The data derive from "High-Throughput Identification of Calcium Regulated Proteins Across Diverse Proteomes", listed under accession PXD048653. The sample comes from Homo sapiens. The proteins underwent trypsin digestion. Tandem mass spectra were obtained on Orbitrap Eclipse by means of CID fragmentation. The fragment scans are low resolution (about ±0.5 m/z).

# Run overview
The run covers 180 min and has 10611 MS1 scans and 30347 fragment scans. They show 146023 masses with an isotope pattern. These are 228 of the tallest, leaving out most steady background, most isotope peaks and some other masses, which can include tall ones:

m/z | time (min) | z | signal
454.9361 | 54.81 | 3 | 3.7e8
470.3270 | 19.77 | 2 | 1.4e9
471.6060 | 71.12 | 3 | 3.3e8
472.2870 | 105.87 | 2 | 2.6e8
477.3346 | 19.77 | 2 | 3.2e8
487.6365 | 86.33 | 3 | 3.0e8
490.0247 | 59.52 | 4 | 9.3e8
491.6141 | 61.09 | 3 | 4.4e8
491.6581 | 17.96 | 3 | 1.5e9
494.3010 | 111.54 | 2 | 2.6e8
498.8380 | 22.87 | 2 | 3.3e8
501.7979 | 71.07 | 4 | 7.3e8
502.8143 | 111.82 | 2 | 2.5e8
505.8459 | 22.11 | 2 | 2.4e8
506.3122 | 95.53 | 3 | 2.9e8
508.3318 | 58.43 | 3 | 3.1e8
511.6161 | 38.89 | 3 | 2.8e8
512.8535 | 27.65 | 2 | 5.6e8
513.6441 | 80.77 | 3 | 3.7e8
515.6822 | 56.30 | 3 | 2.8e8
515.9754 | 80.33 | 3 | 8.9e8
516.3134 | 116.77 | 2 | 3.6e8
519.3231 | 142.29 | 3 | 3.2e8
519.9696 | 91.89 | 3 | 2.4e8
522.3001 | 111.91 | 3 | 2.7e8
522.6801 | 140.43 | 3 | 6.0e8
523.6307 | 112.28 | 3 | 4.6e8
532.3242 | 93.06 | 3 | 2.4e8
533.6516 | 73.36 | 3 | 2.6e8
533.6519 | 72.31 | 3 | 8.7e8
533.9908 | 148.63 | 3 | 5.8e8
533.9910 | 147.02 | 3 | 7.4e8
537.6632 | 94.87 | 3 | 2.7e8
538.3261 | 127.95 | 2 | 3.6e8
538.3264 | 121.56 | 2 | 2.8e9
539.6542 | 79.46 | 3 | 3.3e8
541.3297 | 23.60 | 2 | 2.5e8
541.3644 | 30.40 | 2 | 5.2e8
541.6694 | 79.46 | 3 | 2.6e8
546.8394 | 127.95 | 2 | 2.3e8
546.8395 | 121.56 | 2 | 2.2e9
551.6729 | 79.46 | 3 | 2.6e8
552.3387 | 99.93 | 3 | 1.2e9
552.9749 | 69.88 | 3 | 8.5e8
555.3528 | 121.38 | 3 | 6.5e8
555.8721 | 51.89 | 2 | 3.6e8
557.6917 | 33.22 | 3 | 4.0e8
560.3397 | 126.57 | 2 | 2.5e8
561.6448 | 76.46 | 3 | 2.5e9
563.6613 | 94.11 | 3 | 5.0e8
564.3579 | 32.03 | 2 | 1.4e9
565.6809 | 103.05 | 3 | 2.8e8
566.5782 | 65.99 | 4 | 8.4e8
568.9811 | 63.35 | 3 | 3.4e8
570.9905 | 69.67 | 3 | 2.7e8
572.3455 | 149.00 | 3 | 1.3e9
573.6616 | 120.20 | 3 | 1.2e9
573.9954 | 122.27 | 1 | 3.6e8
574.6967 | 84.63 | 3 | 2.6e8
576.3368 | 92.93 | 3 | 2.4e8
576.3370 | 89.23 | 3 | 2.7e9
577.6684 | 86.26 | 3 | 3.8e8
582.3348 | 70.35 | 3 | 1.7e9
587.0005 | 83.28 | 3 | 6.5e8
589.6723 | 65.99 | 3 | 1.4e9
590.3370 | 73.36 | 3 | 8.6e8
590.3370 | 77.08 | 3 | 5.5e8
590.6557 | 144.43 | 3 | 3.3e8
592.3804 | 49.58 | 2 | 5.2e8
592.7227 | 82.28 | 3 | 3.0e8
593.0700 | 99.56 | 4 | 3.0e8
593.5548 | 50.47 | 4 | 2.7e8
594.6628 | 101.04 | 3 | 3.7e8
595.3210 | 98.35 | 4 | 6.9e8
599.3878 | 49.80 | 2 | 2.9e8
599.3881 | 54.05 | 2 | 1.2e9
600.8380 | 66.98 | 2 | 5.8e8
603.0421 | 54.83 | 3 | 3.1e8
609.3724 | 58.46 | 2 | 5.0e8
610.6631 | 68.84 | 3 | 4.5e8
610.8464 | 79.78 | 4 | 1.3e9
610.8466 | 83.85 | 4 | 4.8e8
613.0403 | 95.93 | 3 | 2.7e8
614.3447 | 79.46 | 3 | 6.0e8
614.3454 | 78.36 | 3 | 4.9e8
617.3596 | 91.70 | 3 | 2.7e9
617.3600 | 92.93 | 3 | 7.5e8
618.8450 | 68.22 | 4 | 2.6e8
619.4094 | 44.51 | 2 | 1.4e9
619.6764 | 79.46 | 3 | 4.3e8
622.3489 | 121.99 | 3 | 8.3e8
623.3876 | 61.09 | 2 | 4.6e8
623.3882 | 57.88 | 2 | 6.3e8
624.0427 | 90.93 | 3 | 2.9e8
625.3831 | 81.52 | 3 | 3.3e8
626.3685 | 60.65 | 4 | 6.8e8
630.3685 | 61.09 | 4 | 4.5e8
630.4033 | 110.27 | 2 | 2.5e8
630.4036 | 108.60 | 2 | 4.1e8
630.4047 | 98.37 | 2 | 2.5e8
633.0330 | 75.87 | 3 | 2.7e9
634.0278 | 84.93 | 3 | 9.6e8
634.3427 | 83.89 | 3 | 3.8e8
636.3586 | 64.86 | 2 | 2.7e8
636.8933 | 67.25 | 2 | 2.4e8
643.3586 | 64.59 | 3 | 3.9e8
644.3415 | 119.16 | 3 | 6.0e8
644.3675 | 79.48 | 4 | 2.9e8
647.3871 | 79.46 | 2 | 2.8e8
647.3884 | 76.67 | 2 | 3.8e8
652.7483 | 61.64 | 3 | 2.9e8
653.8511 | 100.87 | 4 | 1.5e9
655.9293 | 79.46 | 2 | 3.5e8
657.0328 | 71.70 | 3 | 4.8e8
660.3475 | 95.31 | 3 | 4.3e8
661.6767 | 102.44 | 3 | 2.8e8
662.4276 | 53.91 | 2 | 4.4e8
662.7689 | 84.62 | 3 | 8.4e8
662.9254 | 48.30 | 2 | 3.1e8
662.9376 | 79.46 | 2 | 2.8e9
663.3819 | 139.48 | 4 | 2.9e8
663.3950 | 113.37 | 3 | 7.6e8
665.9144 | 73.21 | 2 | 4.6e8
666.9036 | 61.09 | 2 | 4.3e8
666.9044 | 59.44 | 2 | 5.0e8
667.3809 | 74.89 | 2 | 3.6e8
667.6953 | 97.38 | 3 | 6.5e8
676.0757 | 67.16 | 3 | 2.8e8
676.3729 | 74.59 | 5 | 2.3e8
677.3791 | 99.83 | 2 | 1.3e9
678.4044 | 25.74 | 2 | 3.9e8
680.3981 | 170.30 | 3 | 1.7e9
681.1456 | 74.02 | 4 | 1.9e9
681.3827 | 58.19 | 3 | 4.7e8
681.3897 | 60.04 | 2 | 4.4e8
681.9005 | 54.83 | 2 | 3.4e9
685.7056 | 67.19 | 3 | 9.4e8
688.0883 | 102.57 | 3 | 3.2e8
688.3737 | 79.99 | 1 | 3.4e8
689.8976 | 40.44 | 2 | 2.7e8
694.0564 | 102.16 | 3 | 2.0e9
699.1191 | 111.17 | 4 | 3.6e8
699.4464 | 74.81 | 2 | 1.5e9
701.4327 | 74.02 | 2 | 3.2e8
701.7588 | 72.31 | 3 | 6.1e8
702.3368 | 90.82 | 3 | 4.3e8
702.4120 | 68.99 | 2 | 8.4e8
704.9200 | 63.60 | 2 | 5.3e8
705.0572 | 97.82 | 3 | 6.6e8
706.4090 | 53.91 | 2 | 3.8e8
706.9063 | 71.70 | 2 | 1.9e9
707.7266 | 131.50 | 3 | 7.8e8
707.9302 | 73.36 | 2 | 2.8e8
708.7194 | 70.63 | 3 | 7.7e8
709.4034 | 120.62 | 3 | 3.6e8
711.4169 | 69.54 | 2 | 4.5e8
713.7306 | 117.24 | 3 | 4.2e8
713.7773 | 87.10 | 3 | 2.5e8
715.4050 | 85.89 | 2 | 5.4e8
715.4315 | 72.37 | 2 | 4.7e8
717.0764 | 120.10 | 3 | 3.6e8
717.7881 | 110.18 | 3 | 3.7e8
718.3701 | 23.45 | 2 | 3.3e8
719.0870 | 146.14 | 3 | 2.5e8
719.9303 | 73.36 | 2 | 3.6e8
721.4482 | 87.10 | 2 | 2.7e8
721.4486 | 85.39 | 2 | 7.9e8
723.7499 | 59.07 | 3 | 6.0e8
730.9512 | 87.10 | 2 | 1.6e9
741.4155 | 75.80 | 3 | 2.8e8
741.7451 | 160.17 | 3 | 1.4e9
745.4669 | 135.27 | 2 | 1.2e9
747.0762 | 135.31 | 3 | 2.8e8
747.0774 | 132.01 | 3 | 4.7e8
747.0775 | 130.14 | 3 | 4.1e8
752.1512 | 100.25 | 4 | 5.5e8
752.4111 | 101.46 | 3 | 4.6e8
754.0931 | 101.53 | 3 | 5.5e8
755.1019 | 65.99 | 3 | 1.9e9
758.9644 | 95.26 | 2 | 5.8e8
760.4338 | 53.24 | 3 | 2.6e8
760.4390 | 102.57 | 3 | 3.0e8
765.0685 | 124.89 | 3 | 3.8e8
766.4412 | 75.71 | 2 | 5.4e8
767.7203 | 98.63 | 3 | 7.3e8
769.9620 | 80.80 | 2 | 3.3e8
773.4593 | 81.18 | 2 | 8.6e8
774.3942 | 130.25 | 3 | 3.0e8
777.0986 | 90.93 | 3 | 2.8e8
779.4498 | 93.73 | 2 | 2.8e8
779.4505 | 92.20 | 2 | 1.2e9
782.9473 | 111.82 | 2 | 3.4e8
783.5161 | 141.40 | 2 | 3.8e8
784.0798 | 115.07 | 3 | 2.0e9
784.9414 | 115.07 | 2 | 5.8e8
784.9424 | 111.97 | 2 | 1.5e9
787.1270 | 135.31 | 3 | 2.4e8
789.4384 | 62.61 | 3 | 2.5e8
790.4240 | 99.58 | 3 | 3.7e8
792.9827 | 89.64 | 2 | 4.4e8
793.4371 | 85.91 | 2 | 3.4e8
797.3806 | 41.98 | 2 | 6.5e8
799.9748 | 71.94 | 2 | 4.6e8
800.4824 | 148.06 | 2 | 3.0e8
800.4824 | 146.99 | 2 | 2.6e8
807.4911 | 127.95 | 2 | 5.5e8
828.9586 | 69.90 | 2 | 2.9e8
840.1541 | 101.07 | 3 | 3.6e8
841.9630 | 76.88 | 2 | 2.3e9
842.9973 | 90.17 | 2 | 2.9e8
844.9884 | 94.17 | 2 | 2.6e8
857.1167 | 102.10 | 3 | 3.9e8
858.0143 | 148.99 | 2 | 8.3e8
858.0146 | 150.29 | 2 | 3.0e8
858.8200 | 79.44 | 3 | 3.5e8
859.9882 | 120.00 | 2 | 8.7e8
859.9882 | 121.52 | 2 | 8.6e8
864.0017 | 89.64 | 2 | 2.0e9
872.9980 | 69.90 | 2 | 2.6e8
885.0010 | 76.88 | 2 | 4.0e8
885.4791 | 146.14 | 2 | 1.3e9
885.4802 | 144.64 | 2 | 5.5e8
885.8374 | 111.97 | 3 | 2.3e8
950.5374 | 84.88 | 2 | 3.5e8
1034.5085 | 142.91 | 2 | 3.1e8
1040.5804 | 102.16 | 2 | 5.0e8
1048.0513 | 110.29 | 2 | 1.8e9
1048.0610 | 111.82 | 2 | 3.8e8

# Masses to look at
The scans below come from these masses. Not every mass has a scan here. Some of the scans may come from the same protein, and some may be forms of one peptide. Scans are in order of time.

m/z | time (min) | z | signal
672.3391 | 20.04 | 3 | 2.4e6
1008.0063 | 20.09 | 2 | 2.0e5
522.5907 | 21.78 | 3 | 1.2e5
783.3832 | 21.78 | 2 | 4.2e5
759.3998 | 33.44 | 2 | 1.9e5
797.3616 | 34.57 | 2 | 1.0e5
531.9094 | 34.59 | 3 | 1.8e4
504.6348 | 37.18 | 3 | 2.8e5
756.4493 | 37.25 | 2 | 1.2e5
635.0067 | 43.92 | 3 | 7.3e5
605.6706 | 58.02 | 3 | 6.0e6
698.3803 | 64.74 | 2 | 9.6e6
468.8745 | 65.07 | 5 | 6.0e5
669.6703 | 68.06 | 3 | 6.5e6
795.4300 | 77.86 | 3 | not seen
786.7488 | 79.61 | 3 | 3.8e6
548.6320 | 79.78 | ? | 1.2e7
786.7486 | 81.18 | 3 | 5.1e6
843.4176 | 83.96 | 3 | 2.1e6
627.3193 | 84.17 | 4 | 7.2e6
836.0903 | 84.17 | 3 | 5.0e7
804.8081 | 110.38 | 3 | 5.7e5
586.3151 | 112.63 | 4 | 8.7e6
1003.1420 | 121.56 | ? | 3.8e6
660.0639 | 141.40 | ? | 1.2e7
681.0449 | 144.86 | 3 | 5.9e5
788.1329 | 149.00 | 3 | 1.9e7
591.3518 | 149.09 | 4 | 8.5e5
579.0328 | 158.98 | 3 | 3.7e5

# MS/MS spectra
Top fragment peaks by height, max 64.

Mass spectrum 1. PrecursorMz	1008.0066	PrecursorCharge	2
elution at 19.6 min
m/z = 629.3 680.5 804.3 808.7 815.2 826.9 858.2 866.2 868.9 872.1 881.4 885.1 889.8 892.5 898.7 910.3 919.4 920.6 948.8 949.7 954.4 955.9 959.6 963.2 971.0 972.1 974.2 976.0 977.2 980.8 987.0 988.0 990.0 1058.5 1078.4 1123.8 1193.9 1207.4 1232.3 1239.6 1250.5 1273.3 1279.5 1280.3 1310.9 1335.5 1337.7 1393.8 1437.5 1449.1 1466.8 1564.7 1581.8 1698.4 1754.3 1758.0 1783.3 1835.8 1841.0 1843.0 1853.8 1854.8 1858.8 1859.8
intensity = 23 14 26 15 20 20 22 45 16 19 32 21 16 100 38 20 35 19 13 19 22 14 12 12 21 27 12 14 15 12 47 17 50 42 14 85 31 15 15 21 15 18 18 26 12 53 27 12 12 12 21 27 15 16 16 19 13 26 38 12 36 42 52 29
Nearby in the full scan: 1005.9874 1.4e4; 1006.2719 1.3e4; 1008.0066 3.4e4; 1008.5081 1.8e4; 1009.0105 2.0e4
Peak assignments: 680.5 (y3 +TQK[+304.2071]), 1123.8 (y7), 1337.7 (y9 +VD), 1466.8 (y10 +E), 1581.8 (y11 +D), 892.5 (b5), 1078.4 (b7 +GE), 1207.4 (b8 +E), 1335.5 (b9 +Q), 1564.7 (b11 +TQ)
Rank 1: [+304.2071]-EDEVDGEEQTQK[+304.2071]
Confidence: secure, 99%
From: Craniofacial development protein 1 (CFDP1, Q9UEE9)

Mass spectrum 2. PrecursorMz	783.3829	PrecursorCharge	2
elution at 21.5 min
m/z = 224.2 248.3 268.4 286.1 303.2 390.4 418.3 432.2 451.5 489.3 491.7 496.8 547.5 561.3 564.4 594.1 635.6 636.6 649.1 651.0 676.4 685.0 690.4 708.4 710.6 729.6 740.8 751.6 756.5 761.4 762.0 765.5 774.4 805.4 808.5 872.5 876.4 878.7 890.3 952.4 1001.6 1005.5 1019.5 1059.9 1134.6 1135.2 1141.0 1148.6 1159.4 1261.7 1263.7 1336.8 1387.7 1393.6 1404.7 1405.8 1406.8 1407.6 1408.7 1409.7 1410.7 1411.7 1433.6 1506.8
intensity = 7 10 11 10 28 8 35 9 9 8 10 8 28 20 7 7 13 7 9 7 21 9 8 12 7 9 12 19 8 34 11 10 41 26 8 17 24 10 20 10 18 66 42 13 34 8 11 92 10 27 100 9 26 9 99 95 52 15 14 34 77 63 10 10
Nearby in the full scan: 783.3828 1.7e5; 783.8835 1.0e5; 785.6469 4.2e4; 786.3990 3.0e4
Peak assignments: 303.2 (y2 +QR), 432.2 (y3 +E), 561.3 (y4 +E), 690.4 (y5 +E), 761.4 (y6 +A), 890.3 (y7 +E), 1019.5 (y8 +E), 1148.6 (y9 +E), 418.3 (b1 +[+304.2071]-L), 676.4 (b3 +EE), 805.4 (b4 +E), 876.4 (b5 +A), 1005.5 (b6 +E), 1134.6 (b7 +E), 1263.7 (b8 +E), 286.1 (y2-NH3), 390.4 (a1), 774.4 (p-H2O 2+)
Rank 1: [+304.2071]-LEEEAEEEQR
Confidence: secure, 99%
From: Phosducin-like protein 3 (PDCL3, Q9H2J4)

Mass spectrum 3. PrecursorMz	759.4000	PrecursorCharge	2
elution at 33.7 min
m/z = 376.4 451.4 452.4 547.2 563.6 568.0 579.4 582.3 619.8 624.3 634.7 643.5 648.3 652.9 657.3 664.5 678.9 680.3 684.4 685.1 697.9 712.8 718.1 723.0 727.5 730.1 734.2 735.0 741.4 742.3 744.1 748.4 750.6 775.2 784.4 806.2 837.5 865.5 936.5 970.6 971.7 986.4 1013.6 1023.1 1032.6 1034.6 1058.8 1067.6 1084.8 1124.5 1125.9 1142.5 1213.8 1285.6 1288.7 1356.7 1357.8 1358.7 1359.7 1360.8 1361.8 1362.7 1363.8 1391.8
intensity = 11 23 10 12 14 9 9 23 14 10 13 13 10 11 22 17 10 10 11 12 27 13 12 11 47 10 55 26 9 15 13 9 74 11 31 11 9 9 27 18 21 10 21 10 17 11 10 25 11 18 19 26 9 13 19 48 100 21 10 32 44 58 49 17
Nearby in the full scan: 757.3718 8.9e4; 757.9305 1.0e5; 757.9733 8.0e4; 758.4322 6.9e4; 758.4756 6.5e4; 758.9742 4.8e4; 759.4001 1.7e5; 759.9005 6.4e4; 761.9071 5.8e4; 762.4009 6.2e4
Peak assignments: 451.4 (y1 +K[+304.2071]), 582.3 (y2 +M), 784.4 (y4 +MA), 1013.6 (y6 +ND), 1142.5 (y7 +E), 376.4 (b1 +[+304.2071]-A), 734.2 (b4 +END), 865.5 (b5 +M), 936.5 (b6 +A), 1067.6 (b7 +M), 750.6 (p-H2O 2+)
Rank 1: [+304.2071]-AENDMAMK[+304.2071]
Confidence: secure, 99%
From: Calmodulin-regulated spectrin-associated protein 2 (CAMSAP2, Q08AD1)

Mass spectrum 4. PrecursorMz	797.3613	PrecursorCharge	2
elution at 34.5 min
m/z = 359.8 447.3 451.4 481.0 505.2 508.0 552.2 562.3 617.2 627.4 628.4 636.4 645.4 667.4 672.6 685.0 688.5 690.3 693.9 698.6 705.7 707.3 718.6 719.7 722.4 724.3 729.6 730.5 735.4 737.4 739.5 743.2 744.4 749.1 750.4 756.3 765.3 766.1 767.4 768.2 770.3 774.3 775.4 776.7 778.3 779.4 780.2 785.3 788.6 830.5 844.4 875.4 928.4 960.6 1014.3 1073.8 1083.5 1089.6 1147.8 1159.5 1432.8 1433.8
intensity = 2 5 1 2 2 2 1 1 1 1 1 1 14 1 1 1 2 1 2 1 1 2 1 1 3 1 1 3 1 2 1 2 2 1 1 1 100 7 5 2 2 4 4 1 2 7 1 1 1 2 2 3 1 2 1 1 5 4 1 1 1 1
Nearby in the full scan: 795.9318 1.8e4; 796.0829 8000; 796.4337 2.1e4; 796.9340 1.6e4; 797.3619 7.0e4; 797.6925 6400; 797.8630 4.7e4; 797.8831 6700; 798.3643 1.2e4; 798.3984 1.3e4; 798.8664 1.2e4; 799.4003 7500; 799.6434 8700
Peak assignments: 447.3 (y4), 960.6 (y8), 481.0 (y8 2+), 1089.6 (y9 +E), 645.4 (y11 2+ +LS), 505.2 (b4), 730.5 (b6-NH3)
Rank 1: [+42.0106]-M[+15.9949]DLSELERDNTGR
Confidence: probable, 90%
From: Ribonuclease H2 subunit A (RNASEH2A, O75792)

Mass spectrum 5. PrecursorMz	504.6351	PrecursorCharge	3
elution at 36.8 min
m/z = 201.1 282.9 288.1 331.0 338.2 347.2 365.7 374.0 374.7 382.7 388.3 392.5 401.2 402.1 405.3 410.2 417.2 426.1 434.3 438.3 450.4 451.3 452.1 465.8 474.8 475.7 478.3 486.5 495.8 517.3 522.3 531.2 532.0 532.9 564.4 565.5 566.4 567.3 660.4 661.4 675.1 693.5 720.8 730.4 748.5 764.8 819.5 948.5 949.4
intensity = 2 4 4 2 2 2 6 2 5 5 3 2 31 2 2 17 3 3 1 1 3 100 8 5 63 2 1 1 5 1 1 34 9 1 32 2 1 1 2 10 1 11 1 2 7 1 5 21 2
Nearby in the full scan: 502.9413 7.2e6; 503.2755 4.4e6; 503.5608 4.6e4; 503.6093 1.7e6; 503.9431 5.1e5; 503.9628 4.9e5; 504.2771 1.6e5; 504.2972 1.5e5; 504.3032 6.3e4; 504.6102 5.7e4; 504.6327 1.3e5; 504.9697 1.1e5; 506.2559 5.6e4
Peak assignments: 451.3 (y1 +K[+304.2071]), 564.4 (y2 +L), 282.9 (y2 2+), 693.5 (y3 +E), 382.7 (y4 2+ +A), 661.4 (b3 +[+304.2071]-QVE), 748.5 (b4 +S), 374.7 (b4 2+), 819.5 (b5 +A), 410.2 (b5 2+), 948.5 (b6 +E), 474.8 (b6 2+), 531.2 (b7 2+ +L), 730.4 (b4-H2O), 365.7 (b4-H2O 2+), 401.2 (b5-H2O 2+), 465.8 (b6-H2O 2+), 565.5 (y2 M+1), 949.4 (b6 M+1)
Rank 1: [+304.2071]-QVESAELK[+304.2071]
Confidence: secure, 99%
From: Mitotic spindle assembly checkpoint protein MAD1 (MAD1L1, Q9Y6D9)

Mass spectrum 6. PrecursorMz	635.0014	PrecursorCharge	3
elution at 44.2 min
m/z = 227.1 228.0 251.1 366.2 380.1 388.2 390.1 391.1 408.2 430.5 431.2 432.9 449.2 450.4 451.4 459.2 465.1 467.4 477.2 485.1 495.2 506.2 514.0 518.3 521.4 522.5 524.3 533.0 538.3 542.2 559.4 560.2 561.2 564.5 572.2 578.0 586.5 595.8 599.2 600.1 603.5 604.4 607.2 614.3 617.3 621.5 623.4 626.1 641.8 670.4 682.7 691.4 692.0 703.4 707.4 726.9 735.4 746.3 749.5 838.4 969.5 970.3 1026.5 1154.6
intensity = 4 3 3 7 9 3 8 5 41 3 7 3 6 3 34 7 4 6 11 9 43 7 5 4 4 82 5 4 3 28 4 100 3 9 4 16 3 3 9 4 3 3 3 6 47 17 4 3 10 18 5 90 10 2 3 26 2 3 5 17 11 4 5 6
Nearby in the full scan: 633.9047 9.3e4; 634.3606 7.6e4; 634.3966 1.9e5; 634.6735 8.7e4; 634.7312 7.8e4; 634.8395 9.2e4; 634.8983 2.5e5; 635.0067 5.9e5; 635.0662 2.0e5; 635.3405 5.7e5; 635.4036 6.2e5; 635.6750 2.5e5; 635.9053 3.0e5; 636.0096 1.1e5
Peak assignments: 451.4 (y1 +K[+304.2071]), 522.5 (y2 +A), 621.5 (y3 +V), 749.5 (y4 +Q), 599.2 (y8 2+), 735.4 (y11 2+ +GDT), 707.4 (b4), 838.4 (b5 +M), 969.5 (b6 +M), 485.1 (b6 2+), 1026.5 (b7 +G), 1154.6 (b8 +Q), 578.0 (b8 2+), 641.8 (b9 2+ +Q), 691.4 (b10 2+ +V), 603.5 (y3-H2O), 604.4 (y3-NH3), 970.3 (b6 M+1)
Rank 1: [+304.2071]-EGDTMMGQQVAK[+304.2071]
Confidence: secure, 99%
From: Prostaglandin reductase 1 (PTGR1, Q14914)

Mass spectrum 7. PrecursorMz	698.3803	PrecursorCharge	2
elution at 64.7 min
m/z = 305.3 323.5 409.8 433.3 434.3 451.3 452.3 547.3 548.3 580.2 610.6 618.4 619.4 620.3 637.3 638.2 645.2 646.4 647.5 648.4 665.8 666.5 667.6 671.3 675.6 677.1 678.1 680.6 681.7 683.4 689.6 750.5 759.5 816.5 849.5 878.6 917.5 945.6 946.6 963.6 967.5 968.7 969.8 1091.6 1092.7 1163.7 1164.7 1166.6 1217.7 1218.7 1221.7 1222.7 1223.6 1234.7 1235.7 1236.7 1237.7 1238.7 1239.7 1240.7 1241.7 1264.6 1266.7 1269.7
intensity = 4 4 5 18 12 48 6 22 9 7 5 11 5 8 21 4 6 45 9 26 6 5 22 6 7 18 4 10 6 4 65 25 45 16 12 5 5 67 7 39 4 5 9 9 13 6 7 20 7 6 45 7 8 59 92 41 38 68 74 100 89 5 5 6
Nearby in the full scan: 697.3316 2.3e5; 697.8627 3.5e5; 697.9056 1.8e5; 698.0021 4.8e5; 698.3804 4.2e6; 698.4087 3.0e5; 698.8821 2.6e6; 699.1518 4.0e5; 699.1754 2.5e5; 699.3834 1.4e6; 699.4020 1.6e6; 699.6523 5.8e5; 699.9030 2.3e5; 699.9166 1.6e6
Peak assignments: 451.3 (y3 +FER), 580.2 (y4 +E), 637.3 (y5 +G), 750.5 (y6 +L), 849.5 (y7 +V), 963.6 (y8 +N), 433.3 (b1 +[+304.2071]-Q), 547.3 (b2 +N), 646.4 (b3 +V), 759.5 (b4 +L), 816.5 (b5 +G), 945.6 (b6 +E), 1092.7 (b7 +F), 1221.7 (b8 +E), 620.3 (y5-NH3), 618.4 (a3), 689.6 (p-H2O 2+), 452.3 (y3 M+1), 548.3 (b2 M+1), 638.2 (y5 M+1), 647.5 (b3 M+1), 1222.7 (b8 M+1)
Rank 1: [+304.2071]-QNVLGEFER
Confidence: secure, 99%
From: E3 ubiquitin-protein ligase TRIM11 (TRIM11, Q96F44)

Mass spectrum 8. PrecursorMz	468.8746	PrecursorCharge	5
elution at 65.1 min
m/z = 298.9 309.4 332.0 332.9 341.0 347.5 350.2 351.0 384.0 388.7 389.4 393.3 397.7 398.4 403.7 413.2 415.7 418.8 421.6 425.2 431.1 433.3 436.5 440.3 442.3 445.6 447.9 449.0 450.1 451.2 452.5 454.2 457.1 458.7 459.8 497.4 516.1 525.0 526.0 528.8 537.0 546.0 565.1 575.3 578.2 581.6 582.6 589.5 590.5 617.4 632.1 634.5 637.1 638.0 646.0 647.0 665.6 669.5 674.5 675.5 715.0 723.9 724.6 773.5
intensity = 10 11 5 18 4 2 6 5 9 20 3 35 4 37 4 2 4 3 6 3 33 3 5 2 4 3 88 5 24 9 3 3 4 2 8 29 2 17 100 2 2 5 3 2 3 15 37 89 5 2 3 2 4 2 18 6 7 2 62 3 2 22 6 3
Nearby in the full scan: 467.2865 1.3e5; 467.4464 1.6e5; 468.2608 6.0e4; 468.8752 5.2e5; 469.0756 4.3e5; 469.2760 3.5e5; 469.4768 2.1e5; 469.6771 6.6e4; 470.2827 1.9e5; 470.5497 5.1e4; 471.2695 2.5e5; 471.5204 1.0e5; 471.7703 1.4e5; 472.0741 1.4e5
Peak assignments: 332.9 (y3 2+ +GK[+304.2071]R), 398.4 (y4 2+ +M), 447.9 (y5 2+ +V), 497.4 (y6 2+ +V), 526.0 (y7 2+ +G), 582.6 (y8 2+ +L), 388.7 (y8 3+), 669.5 (b3 +[+304.2071]-NLH), 525.0 (b6 2+ +HEL), 393.3 (b7 3+ +E), 646.0 (b8 2+ +L), 431.1 (b8 3+), 674.5 (b9 2+ +G), 450.1 (b9 3+), 723.9 (b10 2+ +V), 589.5 (b7 2+ or y2-H2O)
Rank 1: [+304.2071]-NLHHELELGVVMGK[+304.2071]R
Confidence: secure, 99%
From: Oxaloacetate tautomerase FAHD1, mitochondrial (FAHD1, Q6P587)

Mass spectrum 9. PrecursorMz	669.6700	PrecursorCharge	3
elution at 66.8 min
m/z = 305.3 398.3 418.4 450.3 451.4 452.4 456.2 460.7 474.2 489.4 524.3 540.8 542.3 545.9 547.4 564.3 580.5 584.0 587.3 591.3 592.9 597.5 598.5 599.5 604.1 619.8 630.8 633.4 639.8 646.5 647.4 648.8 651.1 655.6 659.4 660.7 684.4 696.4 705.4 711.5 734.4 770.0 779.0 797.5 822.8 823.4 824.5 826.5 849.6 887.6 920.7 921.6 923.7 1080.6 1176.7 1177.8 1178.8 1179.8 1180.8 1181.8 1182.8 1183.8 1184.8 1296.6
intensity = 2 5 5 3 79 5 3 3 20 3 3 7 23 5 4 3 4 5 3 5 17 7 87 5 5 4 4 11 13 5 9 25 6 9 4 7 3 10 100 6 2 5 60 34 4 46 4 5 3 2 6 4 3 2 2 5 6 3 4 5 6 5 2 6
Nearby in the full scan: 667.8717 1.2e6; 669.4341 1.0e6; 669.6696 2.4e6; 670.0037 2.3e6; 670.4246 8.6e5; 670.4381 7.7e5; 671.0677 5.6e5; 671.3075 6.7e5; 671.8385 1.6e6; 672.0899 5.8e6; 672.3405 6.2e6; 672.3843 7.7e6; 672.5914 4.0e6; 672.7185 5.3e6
Peak assignments: 451.4 (y1 +K[+304.2071]), 598.5 (y2 +F), 711.5 (y3 +L), 826.5 (y4 +D), 592.9 (y7 2+ +PC[+57.0215]T), 564.3 (b3 +[+304.2071]-GDS), 1080.6 (b8), 540.8 (b8 2+), 591.3 (b9 2+ +T), 1296.6 (b10 +D), 648.8 (b10 2+), 705.4 (b11 2+ +L), 779.0 (b12 2+ +F), 580.5 (y2-H2O), 633.4 (b4-H2O), 639.8 (b10-H2O 2+), 696.4 (b11-H2O 2+), 823.4 (b6 or y12 2+), 452.4 (y1 M+1), 599.5 (y2 M+1)
Rank 1: [+304.2071]-GDSSGDPC[+57.0215]TDLFK[+304.2071]
Confidence: secure, 99%
From: TP53-regulated inhibitor of apoptosis 1 (TRIAP1, O43715)

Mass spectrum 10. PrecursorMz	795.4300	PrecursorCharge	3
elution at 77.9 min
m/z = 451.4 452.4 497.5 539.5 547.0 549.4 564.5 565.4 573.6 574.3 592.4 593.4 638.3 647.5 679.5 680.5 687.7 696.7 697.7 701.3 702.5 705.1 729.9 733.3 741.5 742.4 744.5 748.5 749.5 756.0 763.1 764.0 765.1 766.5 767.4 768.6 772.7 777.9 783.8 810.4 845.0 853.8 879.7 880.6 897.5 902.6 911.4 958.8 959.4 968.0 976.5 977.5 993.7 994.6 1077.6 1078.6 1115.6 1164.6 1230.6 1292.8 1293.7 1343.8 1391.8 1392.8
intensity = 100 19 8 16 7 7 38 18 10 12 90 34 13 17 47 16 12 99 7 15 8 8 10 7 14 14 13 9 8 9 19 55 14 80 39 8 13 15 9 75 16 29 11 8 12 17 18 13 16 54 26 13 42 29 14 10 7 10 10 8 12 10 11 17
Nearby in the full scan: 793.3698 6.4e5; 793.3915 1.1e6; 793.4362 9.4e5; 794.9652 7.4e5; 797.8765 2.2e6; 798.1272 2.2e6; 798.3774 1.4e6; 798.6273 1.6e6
Peak assignments: 451.4 (y1 +K[+304.2071]), 564.5 (y2 +L), 679.5 (y3 +D), 766.5 (y4 +S), 879.7 (y5 +L), 993.7 (y6 +N), 497.5 (y6 2+), 547.0 (y7 2+ +V), 705.1 (y10 2+ +TSQ), 592.4 (b3 +[+304.2071]-SAE), 976.5 (b7), 1077.6 (b8 +T), 539.5 (b8 2+), 1164.6 (b9 +S), 1292.8 (b10 +Q), 1391.8 (b11 +V), 696.7 (b11 2+), 853.8 (b14 2+ +NLS), 748.5 (y4-H2O), 744.5 (b12-H2O 2+), 452.4 (y1 M+1), 565.4 (y2 M+1), 593.4 (b3 M+1), 680.5 (y3 M+1), 767.4 (y4 M+1), 880.6 (y5 M+1), 977.5 (b7 M+1), 994.6 (y6 M+1), 1078.6 (b8 M+1)
Rank 1: [+304.2071]-SAEPGTETSQVNLSDLK[+304.2071]
Confidence: secure, 99%
From: Histone-lysine N-methyltransferase, H3 lysine-36 specific (NSD1, Q96L73)

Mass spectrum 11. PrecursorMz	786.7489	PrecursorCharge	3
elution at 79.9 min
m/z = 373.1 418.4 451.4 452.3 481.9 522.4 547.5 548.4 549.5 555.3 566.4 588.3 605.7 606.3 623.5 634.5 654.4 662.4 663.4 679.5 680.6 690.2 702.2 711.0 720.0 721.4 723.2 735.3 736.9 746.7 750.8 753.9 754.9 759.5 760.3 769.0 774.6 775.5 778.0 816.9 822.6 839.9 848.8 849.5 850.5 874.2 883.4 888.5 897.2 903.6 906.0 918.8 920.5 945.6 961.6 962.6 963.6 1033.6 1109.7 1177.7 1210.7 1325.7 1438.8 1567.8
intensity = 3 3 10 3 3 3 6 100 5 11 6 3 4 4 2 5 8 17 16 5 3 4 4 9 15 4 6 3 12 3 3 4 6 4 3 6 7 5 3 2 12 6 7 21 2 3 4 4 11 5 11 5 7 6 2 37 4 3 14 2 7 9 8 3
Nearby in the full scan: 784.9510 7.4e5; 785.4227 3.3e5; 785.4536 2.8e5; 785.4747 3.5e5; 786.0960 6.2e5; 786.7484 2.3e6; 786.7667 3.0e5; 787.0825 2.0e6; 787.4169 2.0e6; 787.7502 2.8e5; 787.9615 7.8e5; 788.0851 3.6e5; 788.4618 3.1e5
Peak assignments: 451.4 (y1 +K[+304.2071]), 548.4 (y2 +P), 662.4 (y3 +N), 920.5 (y5 +EE), 1033.6 (y6 +L), 418.4 (b1 +[+304.2071]-L), 634.5 (b3 +SE), 721.4 (b4 +S), 849.5 (b6 +GA), 962.6 (b7 +I), 1109.7 (b8 +M[+15.9949]), 555.3 (b8 2+), 1210.7 (b9 +T), 1325.7 (b10 +D), 1438.8 (b11 +L), 720.0 (b11 2+), 1567.8 (b12 +E), 906.0 (b14 2+ +EN), 903.6 (y5-NH3), 654.4 (b10-H2O 2+), 711.0 (b11-H2O 2+), 839.9 (b13-H2O 2+), 897.2 (b14-H2O 2+), 452.3 (y1 M+1), 549.5 (y2 M+1), 850.5 (b6 M+1), 963.6 (b7 M+1)
Rank 1: [+304.2071]-LSESGAIM[+15.9949]TDLEENPK[+304.2071]
Confidence: secure, 99%
From: Phosducin-like protein 3 (PDCL3, Q9H2J4)

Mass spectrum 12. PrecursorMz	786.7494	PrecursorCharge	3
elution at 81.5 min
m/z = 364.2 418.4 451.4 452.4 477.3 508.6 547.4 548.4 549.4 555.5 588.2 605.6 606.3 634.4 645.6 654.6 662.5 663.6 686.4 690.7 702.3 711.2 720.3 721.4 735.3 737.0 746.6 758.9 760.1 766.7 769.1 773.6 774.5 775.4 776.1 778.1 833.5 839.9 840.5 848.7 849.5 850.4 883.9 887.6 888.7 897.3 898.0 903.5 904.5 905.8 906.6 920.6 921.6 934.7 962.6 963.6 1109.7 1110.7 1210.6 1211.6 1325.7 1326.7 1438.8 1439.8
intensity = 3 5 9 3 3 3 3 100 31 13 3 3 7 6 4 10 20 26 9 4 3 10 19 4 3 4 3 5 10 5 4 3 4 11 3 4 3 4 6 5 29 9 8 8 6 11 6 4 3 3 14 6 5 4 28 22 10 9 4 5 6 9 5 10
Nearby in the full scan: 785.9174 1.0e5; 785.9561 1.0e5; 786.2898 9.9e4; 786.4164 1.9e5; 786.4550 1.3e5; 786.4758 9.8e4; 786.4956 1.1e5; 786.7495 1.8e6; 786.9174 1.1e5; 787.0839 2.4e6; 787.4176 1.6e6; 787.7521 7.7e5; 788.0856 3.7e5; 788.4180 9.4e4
The same precursor as scan 11, but 2 min later. Recurring here: that scan's b9, b10, b11, b11 2+, y1, y2, y3 and y5.
Peak assignments: 451.4 (y1 +K[+304.2071]), 548.4 (y2 +P), 662.5 (y3 +N), 920.6 (y5 +EE), 418.4 (b1 +[+304.2071]-L), 634.4 (b3 +SE), 962.6 (b7), 1109.7 (b8 +M[+15.9949]), 555.5 (b8 2+), 1210.6 (b9 +T), 1325.7 (b10 +D), 663.6 (b10 2+), 1438.8 (b11 +L), 720.3 (b11 2+), 773.6 (y4-H2O), 774.5 (y4-NH3), 903.5 (y5-NH3), 654.6 (b10-H2O 2+), 711.2 (b11-H2O 2+), 775.4 (b12-H2O 2+), 477.3 (a2), 452.4 (y1 M+1), 549.4 (y2 M+1), 904.5 (y5-NH3 M+1), 963.6 (b7 M+1)
Rank 1: [+304.2071]-LSESGAIM[+15.9949]TDLEENPK[+304.2071]
Confidence: secure, 99%
From: Phosducin-like protein 3 (PDCL3, Q9H2J4)

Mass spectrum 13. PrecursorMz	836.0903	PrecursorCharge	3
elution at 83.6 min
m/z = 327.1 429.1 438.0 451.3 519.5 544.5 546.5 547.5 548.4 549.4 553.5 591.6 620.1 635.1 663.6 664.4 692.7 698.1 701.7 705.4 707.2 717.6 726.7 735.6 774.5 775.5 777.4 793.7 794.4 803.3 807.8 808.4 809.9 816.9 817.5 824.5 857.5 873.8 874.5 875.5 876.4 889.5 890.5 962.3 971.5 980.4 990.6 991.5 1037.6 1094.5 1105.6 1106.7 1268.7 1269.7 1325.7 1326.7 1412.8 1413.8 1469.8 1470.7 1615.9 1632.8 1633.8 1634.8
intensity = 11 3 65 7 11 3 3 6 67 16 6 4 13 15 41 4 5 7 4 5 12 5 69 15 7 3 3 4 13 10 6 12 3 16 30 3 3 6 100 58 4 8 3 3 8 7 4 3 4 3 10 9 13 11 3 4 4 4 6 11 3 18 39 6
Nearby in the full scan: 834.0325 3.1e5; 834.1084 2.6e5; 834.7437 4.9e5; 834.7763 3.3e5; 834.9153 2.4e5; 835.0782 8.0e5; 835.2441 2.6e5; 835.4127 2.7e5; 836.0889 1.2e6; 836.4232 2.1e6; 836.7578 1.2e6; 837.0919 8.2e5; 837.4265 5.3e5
Peak assignments: 451.3 (y1 +K[+304.2071]), 548.4 (y2 +P), 777.4 (y4 +ND), 874.5 (y5 +P), 438.0 (y5 2+), 1037.6 (y6 +Y), 519.5 (y6 2+), 1094.5 (y7 +G), 591.6 (y8 2+ +S), 620.1 (y9 2+ +G), 701.7 (y10 2+ +Y), 546.5 (b2 +[+304.2071]-LQ), 774.5 (b4 +DL), 889.5 (b5 +D), 990.6 (b6 +T), 1105.6 (b7 +D), 1268.7 (b8 +Y), 635.1 (b8 2+), 1325.7 (b9 +G), 1412.8 (b10 +S), 707.2 (b10 2+), 1469.8 (b11 +G), 735.6 (b11 2+), 1632.8 (b12 +Y), 816.9 (b12 2+), 857.5 (y5-NH3), 726.7 (b11-H2O 2+), 1615.9 (b12-NH3), 663.6 (b9 2+ or y3), 549.4 (y2 M+1), 775.5 (b4 M+1), 875.5 (y5 M+1), 890.5 (b5 M+1), 991.5 (b6 M+1), 1106.7 (b7 M+1), 1269.7 (b8 M+1), 1413.8 (b10 M+1)
Rank 1: [+304.2071]-LQDLDTDYGSGYPNDPK[+304.2071]
Confidence: secure, 99%
From: Ribonuclease H2 subunit A (RNASEH2A, O75792)

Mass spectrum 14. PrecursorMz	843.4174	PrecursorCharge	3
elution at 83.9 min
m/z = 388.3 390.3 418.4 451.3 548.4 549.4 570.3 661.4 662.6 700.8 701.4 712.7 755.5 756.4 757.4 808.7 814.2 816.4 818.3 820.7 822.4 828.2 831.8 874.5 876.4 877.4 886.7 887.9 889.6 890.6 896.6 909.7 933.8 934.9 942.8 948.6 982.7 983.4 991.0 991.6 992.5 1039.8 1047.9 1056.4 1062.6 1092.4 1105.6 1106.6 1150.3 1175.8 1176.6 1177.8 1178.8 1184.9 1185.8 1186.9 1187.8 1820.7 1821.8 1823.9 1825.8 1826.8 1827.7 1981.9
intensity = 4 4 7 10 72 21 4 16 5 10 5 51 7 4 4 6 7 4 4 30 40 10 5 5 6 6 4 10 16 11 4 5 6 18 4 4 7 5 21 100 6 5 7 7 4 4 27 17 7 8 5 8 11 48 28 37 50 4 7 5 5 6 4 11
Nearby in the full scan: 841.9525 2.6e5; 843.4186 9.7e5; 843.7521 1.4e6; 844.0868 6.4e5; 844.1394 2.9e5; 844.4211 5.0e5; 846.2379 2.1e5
Compared with scan 13, this peptide measures about 21.98 Da heavier. Shared peaks include that scan's b5, y1, y2, y5 and y10 2+. Shifted by that mass, divided by the ion's charge: that scan's b12 2+ to 828.2.
Peak assignments: 451.3 (y1 +K[+304.2071]), 548.4 (y2 +P), 874.5 (y5 +PND), 701.4 (y10 2+), 820.7 (y12 2+ +TD[+21.9819]), 934.9 (y14 2+ +LD), 418.4 (b1 +[+304.2071]-L), 661.4 (b3 +QD), 889.6 (b5 +LD), 828.2 (b12 2+), 876.4 (b13 2+ +P), 991.0 (b15 2+ +ND), 390.3 (a1), 549.4 (y2 M+1), 662.6 (b3 M+1), 890.6 (b5 M+1)
Rank 1: [+304.2071]-LQDLDTDYGSGYPNDPK[+304.2071] with a sodium ion in place of a proton (+21.982 Da); the site is not settled
Confidence: probable, 90%
From: Ribonuclease H2 subunit A (RNASEH2A, O75792)

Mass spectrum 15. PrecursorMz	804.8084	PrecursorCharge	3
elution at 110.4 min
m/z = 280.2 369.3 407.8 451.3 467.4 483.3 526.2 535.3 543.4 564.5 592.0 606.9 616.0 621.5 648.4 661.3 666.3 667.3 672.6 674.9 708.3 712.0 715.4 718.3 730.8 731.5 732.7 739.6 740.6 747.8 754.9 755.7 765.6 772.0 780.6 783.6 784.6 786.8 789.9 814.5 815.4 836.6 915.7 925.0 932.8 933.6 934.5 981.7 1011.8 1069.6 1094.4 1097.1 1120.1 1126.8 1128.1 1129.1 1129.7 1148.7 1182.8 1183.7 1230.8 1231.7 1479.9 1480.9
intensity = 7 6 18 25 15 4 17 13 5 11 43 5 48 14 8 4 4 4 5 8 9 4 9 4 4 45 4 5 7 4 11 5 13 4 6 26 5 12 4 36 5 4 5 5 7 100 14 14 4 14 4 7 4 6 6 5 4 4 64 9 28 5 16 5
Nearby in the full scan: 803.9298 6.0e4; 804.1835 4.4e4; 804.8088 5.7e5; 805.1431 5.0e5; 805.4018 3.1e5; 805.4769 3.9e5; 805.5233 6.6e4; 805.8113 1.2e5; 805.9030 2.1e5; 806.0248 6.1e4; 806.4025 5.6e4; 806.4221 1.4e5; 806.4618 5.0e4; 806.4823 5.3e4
Peak assignments: 451.3 (y1 +K[+304.2071]), 564.5 (y2 +L), 621.5 (y3 +G), 765.6 (y5 +GS), 836.6 (y6 +A), 933.6 (y7 +P), 467.4 (y7 2+), 1230.8 (y10 +PSL), 616.0 (y10 2+), 672.6 (y11 2+ +L), 715.4 (b4), 814.5 (b5 +V), 407.8 (b5 2+), 1069.6 (b8 +PSA), 535.3 (b8 2+), 1182.8 (b9 +L), 592.0 (b9 2+), 1479.9 (b12 +PSL), 740.6 (b12 2+), 925.0 (b17 2+), 981.7 (b18 2+ +L), 674.9 (b11-H2O 2+), 731.5 (b12-H2O 2+), 708.3 (y12 2+ or y4), 815.4 (b5 M+1), 934.5 (y7 M+1), 1183.7 (b9 M+1), 1231.7 (y10 M+1), 1480.9 (b12 M+1)
Rank 1: [+304.2071]-PQANVPSALPSLPAGSGLK[+304.2071]
Confidence: secure, 99%
From: Craniofacial development protein 1 (CFDP1, Q9UEE9)

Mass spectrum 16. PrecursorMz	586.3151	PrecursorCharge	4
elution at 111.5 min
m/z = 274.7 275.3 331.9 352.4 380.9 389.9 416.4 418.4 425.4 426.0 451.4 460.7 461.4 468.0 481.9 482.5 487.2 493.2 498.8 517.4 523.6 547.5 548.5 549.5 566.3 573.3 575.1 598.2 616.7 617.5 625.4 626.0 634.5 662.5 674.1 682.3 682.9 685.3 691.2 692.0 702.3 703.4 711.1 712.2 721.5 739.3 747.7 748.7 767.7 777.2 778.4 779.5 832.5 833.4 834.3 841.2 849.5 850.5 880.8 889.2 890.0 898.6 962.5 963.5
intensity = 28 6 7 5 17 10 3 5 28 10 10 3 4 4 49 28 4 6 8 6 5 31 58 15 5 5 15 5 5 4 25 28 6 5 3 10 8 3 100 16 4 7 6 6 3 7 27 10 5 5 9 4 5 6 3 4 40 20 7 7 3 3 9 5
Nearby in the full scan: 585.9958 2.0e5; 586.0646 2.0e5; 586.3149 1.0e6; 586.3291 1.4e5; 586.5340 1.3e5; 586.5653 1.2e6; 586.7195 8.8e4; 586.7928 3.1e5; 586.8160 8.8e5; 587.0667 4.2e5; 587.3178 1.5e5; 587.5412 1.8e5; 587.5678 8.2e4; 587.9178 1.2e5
Compared with scan 11, the neutral mass is about 15.99 Da lighter. Shared peaks include scan 11's b1, b3, b4, b6, b7, y1, y2 and y3. Moved by the same mass, divided by the ion's charge: that scan's b8 2+ to 547.5.
Peak assignments: 451.4 (y1 +K[+304.2071]), 548.5 (y2 +P), 274.7 (y2 2+), 662.5 (y3 +N), 625.4 (y8 2+), 691.2 (y9 2+ +M), 747.7 (y10 2+ +I), 418.4 (b1 +[+304.2071]-L), 634.5 (b3 +SE), 721.5 (b4 +S), 778.4 (b5 +G), 389.9 (b5 2+), 849.5 (b6 +A), 425.4 (b6 2+), 962.5 (b7 +I), 481.9 (b7 2+), 547.5 (b8 2+ +M), 549.5 (y2 M+1), 779.5 (b5 M+1), 850.5 (b6 M+1), 963.5 (b7 M+1)
Rank 1: [+304.2071]-LSESGAIMTDLEENPK[+304.2071]
Confidence: secure, 99%
From: Phosducin-like protein 3 (PDCL3, Q9H2J4)

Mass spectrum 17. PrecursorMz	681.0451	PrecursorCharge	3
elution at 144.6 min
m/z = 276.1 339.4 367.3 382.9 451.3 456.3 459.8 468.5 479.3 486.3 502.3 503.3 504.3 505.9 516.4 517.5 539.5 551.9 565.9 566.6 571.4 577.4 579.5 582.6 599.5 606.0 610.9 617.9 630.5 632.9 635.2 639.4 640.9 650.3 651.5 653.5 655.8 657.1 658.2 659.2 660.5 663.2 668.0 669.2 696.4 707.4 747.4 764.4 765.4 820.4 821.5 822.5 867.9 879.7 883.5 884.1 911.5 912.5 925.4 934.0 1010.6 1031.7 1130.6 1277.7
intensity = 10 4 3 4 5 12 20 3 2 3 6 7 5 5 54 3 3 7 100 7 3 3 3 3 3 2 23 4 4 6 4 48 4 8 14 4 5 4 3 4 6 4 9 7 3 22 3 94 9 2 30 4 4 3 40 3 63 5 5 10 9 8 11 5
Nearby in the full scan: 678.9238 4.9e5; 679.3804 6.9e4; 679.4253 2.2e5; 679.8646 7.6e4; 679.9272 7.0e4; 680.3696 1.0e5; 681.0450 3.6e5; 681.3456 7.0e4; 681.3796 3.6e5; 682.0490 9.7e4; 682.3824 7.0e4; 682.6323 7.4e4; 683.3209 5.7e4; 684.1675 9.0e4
Peak assignments: 276.1 (y2 +TR), 503.3 (y4 +NL), 650.3 (y5 +M[+15.9949]), 707.4 (y6 +G), 764.4 (y7 +G), 911.5 (y8 +F), 456.3 (y8 2+), 1010.6 (y9 +V), 505.9 (y9 2+), 610.9 (y11 2+ +PL), 651.5 (b3 +[+304.2071]-AQF), 821.5 (b5 +IG), 459.8 (b6 2+ +P), 1031.7 (b7 +L), 516.4 (b7 2+), 1130.6 (b8 +V), 565.9 (b8 2+), 668.0 (b10 2+ +FG), 883.5 (b14 2+), 934.0 (b15 2+ +T), 639.4 (y12 2+ or b9 2+), 765.4 (y7 M+1), 822.5 (b5 M+1), 912.5 (y8 M+1)
Rank 1: [+304.2071]-AQFIGPLVFGGM[+15.9949]NLTR
Confidence: secure, 99%
From: Phosducin-like protein 3 (PDCL3, Q9H2J4)

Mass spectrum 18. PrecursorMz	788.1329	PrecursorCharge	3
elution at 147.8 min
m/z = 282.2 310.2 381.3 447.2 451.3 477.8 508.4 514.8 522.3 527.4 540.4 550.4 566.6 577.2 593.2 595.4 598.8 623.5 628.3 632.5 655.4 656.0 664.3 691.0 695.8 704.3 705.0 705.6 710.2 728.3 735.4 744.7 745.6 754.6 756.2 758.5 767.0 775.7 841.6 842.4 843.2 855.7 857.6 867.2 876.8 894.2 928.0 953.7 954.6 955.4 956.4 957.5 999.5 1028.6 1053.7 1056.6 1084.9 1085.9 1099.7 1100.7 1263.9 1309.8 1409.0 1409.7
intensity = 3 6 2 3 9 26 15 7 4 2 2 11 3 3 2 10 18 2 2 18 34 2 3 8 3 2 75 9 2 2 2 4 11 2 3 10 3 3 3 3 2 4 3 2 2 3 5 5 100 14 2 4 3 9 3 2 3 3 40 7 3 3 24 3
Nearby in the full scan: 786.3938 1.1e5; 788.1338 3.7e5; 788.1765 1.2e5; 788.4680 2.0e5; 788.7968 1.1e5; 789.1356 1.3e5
Peak assignments: 451.3 (y1 +K[+304.2071]), 508.4 (y2 +G), 595.4 (y3 +S), 758.5 (y4 +Y), 857.6 (y5 +V), 954.6 (y6 +P), 477.8 (y6 2+), 1053.7 (y7 +V), 527.4 (y7 2+), 1263.9 (y9 +PL), 632.5 (y9 2+), 867.2 (y14 2+), 745.6 (b4), 1028.6 (b7 +PGE), 1099.7 (b8 +A), 550.4 (b8 2+), 598.8 (b9 2+ +P), 1309.8 (b10 +L), 655.4 (b10 2+), 1409.0 (b11 +V), 705.0 (b11 2+), 955.4 (y6 M+1), 1100.7 (b8 M+1)
Rank 1: [+304.2071]-LVLDPGEAPLVPVYSGK[+304.2071]
Confidence: secure, 99%
From: NFATC2-interacting protein (NFATC2IP, Q8NCF5)

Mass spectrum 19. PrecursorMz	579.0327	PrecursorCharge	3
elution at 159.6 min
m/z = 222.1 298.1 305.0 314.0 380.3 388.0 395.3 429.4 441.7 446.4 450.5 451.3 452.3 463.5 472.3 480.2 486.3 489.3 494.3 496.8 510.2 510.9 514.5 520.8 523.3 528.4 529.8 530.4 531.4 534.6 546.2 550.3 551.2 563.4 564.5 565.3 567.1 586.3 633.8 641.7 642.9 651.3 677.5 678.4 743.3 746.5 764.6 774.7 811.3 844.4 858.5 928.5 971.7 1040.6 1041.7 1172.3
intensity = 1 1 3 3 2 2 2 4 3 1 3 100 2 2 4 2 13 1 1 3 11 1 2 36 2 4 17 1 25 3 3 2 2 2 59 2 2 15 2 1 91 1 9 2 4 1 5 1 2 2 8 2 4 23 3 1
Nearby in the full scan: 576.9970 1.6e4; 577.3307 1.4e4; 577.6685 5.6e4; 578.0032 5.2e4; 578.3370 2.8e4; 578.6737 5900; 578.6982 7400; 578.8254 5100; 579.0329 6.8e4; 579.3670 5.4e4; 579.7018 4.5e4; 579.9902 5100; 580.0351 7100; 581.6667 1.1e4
Peak assignments: 451.3 (y1 +K[+304.2071]), 564.5 (y2 +L), 677.5 (y3 +L), 764.6 (y4 +S), 496.8 (y6 2+ +DL), 531.4 (b2 +[+304.2071]-LI), 858.5 (b5 +PDD), 971.7 (b6 +L), 486.3 (b6 2+), 529.8 (b7 2+ +S), 586.3 (b8 2+ +L), 642.9 (b9 2+ +L), 1040.6 (b7-H2O), 520.8 (b7-H2O 2+), 452.3 (y1 M+1), 565.3 (y2 M+1), 678.4 (y3 M+1), 1041.7 (b7-H2O M+1)
Rank 1: [+304.2071]-LIPDDLSLLK[+304.2071]
Confidence: secure, 99%
From: NFATC2-interacting protein (NFATC2IP, Q8NCF5)

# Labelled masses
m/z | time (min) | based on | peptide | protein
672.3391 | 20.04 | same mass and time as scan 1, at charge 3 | [+304.2071]-EDEVDGEEQTQK[+304.2071] | CFDP1
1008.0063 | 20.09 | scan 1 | [+304.2071]-EDEVDGEEQTQK[+304.2071] | CFDP1
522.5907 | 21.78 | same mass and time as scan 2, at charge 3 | [+304.2071]-LEEEAEEEQR | PDCL3
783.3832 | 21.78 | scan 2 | [+304.2071]-LEEEAEEEQR | PDCL3
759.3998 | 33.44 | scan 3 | [+304.2071]-AENDMAMK[+304.2071] | CAMSAP2
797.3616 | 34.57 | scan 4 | [+42.0106]-M[+15.9949]DLSELERDNTGR | RNASEH2A
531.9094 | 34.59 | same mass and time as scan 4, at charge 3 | [+42.0106]-M[+15.9949]DLSELERDNTGR | RNASEH2A
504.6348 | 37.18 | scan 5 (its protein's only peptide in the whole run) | [+304.2071]-QVESAELK[+304.2071] | MAD1L1 (rests on one peptide)
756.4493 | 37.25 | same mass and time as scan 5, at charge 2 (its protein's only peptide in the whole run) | [+304.2071]-QVESAELK[+304.2071] | MAD1L1 (rests on one peptide)
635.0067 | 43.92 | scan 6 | [+304.2071]-EGDTMMGQQVAK[+304.2071] | PTGR1
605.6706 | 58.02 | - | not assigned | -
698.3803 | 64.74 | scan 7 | [+304.2071]-QNVLGEFER | TRIM11
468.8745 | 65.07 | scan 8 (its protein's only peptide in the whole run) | [+304.2071]-NLHHELELGVVMGK[+304.2071]R | FAHD1 (rests on one peptide)
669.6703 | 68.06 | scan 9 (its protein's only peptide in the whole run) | [+304.2071]-GDSSGDPC[+57.0215]TDLFK[+304.2071] | TRIAP1 (rests on one peptide)
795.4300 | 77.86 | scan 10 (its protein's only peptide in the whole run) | [+304.2071]-SAEPGTETSQVNLSDLK[+304.2071] | NSD1 (rests on one peptide)
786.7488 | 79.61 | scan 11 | [+304.2071]-LSESGAIM[+15.9949]TDLEENPK[+304.2071] | PDCL3
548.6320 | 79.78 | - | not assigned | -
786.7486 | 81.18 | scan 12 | [+304.2071]-LSESGAIM[+15.9949]TDLEENPK[+304.2071] | PDCL3
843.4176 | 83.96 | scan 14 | [+304.2071]-LQDLDTDYGSGYPNDPK[+304.2071], carrying a sodium ion in place of a proton (+21.982 Da) at an undetermined site | RNASEH2A
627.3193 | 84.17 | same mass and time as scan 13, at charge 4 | [+304.2071]-LQDLDTDYGSGYPNDPK[+304.2071] | RNASEH2A
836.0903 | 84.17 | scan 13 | [+304.2071]-LQDLDTDYGSGYPNDPK[+304.2071] | RNASEH2A
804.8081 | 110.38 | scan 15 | [+304.2071]-PQANVPSALPSLPAGSGLK[+304.2071] | CFDP1
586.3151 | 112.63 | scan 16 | [+304.2071]-LSESGAIMTDLEENPK[+304.2071] | PDCL3
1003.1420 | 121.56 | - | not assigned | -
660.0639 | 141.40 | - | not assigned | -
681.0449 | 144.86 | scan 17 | [+304.2071]-AQFIGPLVFGGM[+15.9949]NLTR | PDCL3
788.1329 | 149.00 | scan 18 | [+304.2071]-LVLDPGEAPLVPVYSGK[+304.2071] | NFATC2IP
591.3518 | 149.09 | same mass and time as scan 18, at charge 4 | [+304.2071]-LVLDPGEAPLVPVYSGK[+304.2071] | NFATC2IP
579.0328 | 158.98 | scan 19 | [+304.2071]-LIPDDLSLLK[+304.2071] | NFATC2IP

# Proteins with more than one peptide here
- Scans 1 and 15: 2 peptides of Craniofacial development protein 1 (CFDP1, Q9UEE9). These scans cover residues 36-47 and 201-219 of its 299 residues.
- Scans 2, 11, 12, 16 and 17: 3 peptides of Phosducin-like protein 3 (PDCL3, Q9H2J4). These scans cover residues 29-38, 176-191 and 198-213 of its 239 residues.
- Scans 4, 13 and 14: 2 peptides of Ribonuclease H2 subunit A (RNASEH2A, O75792). These scans cover residues 1-13 and 199-215 of its 299 residues.
- Scans 18 and 19: 2 peptides of NFATC2-interacting protein (NFATC2IP, Q8NCF5). These scans cover residues 113-129 and 136-145 of its 419 residues.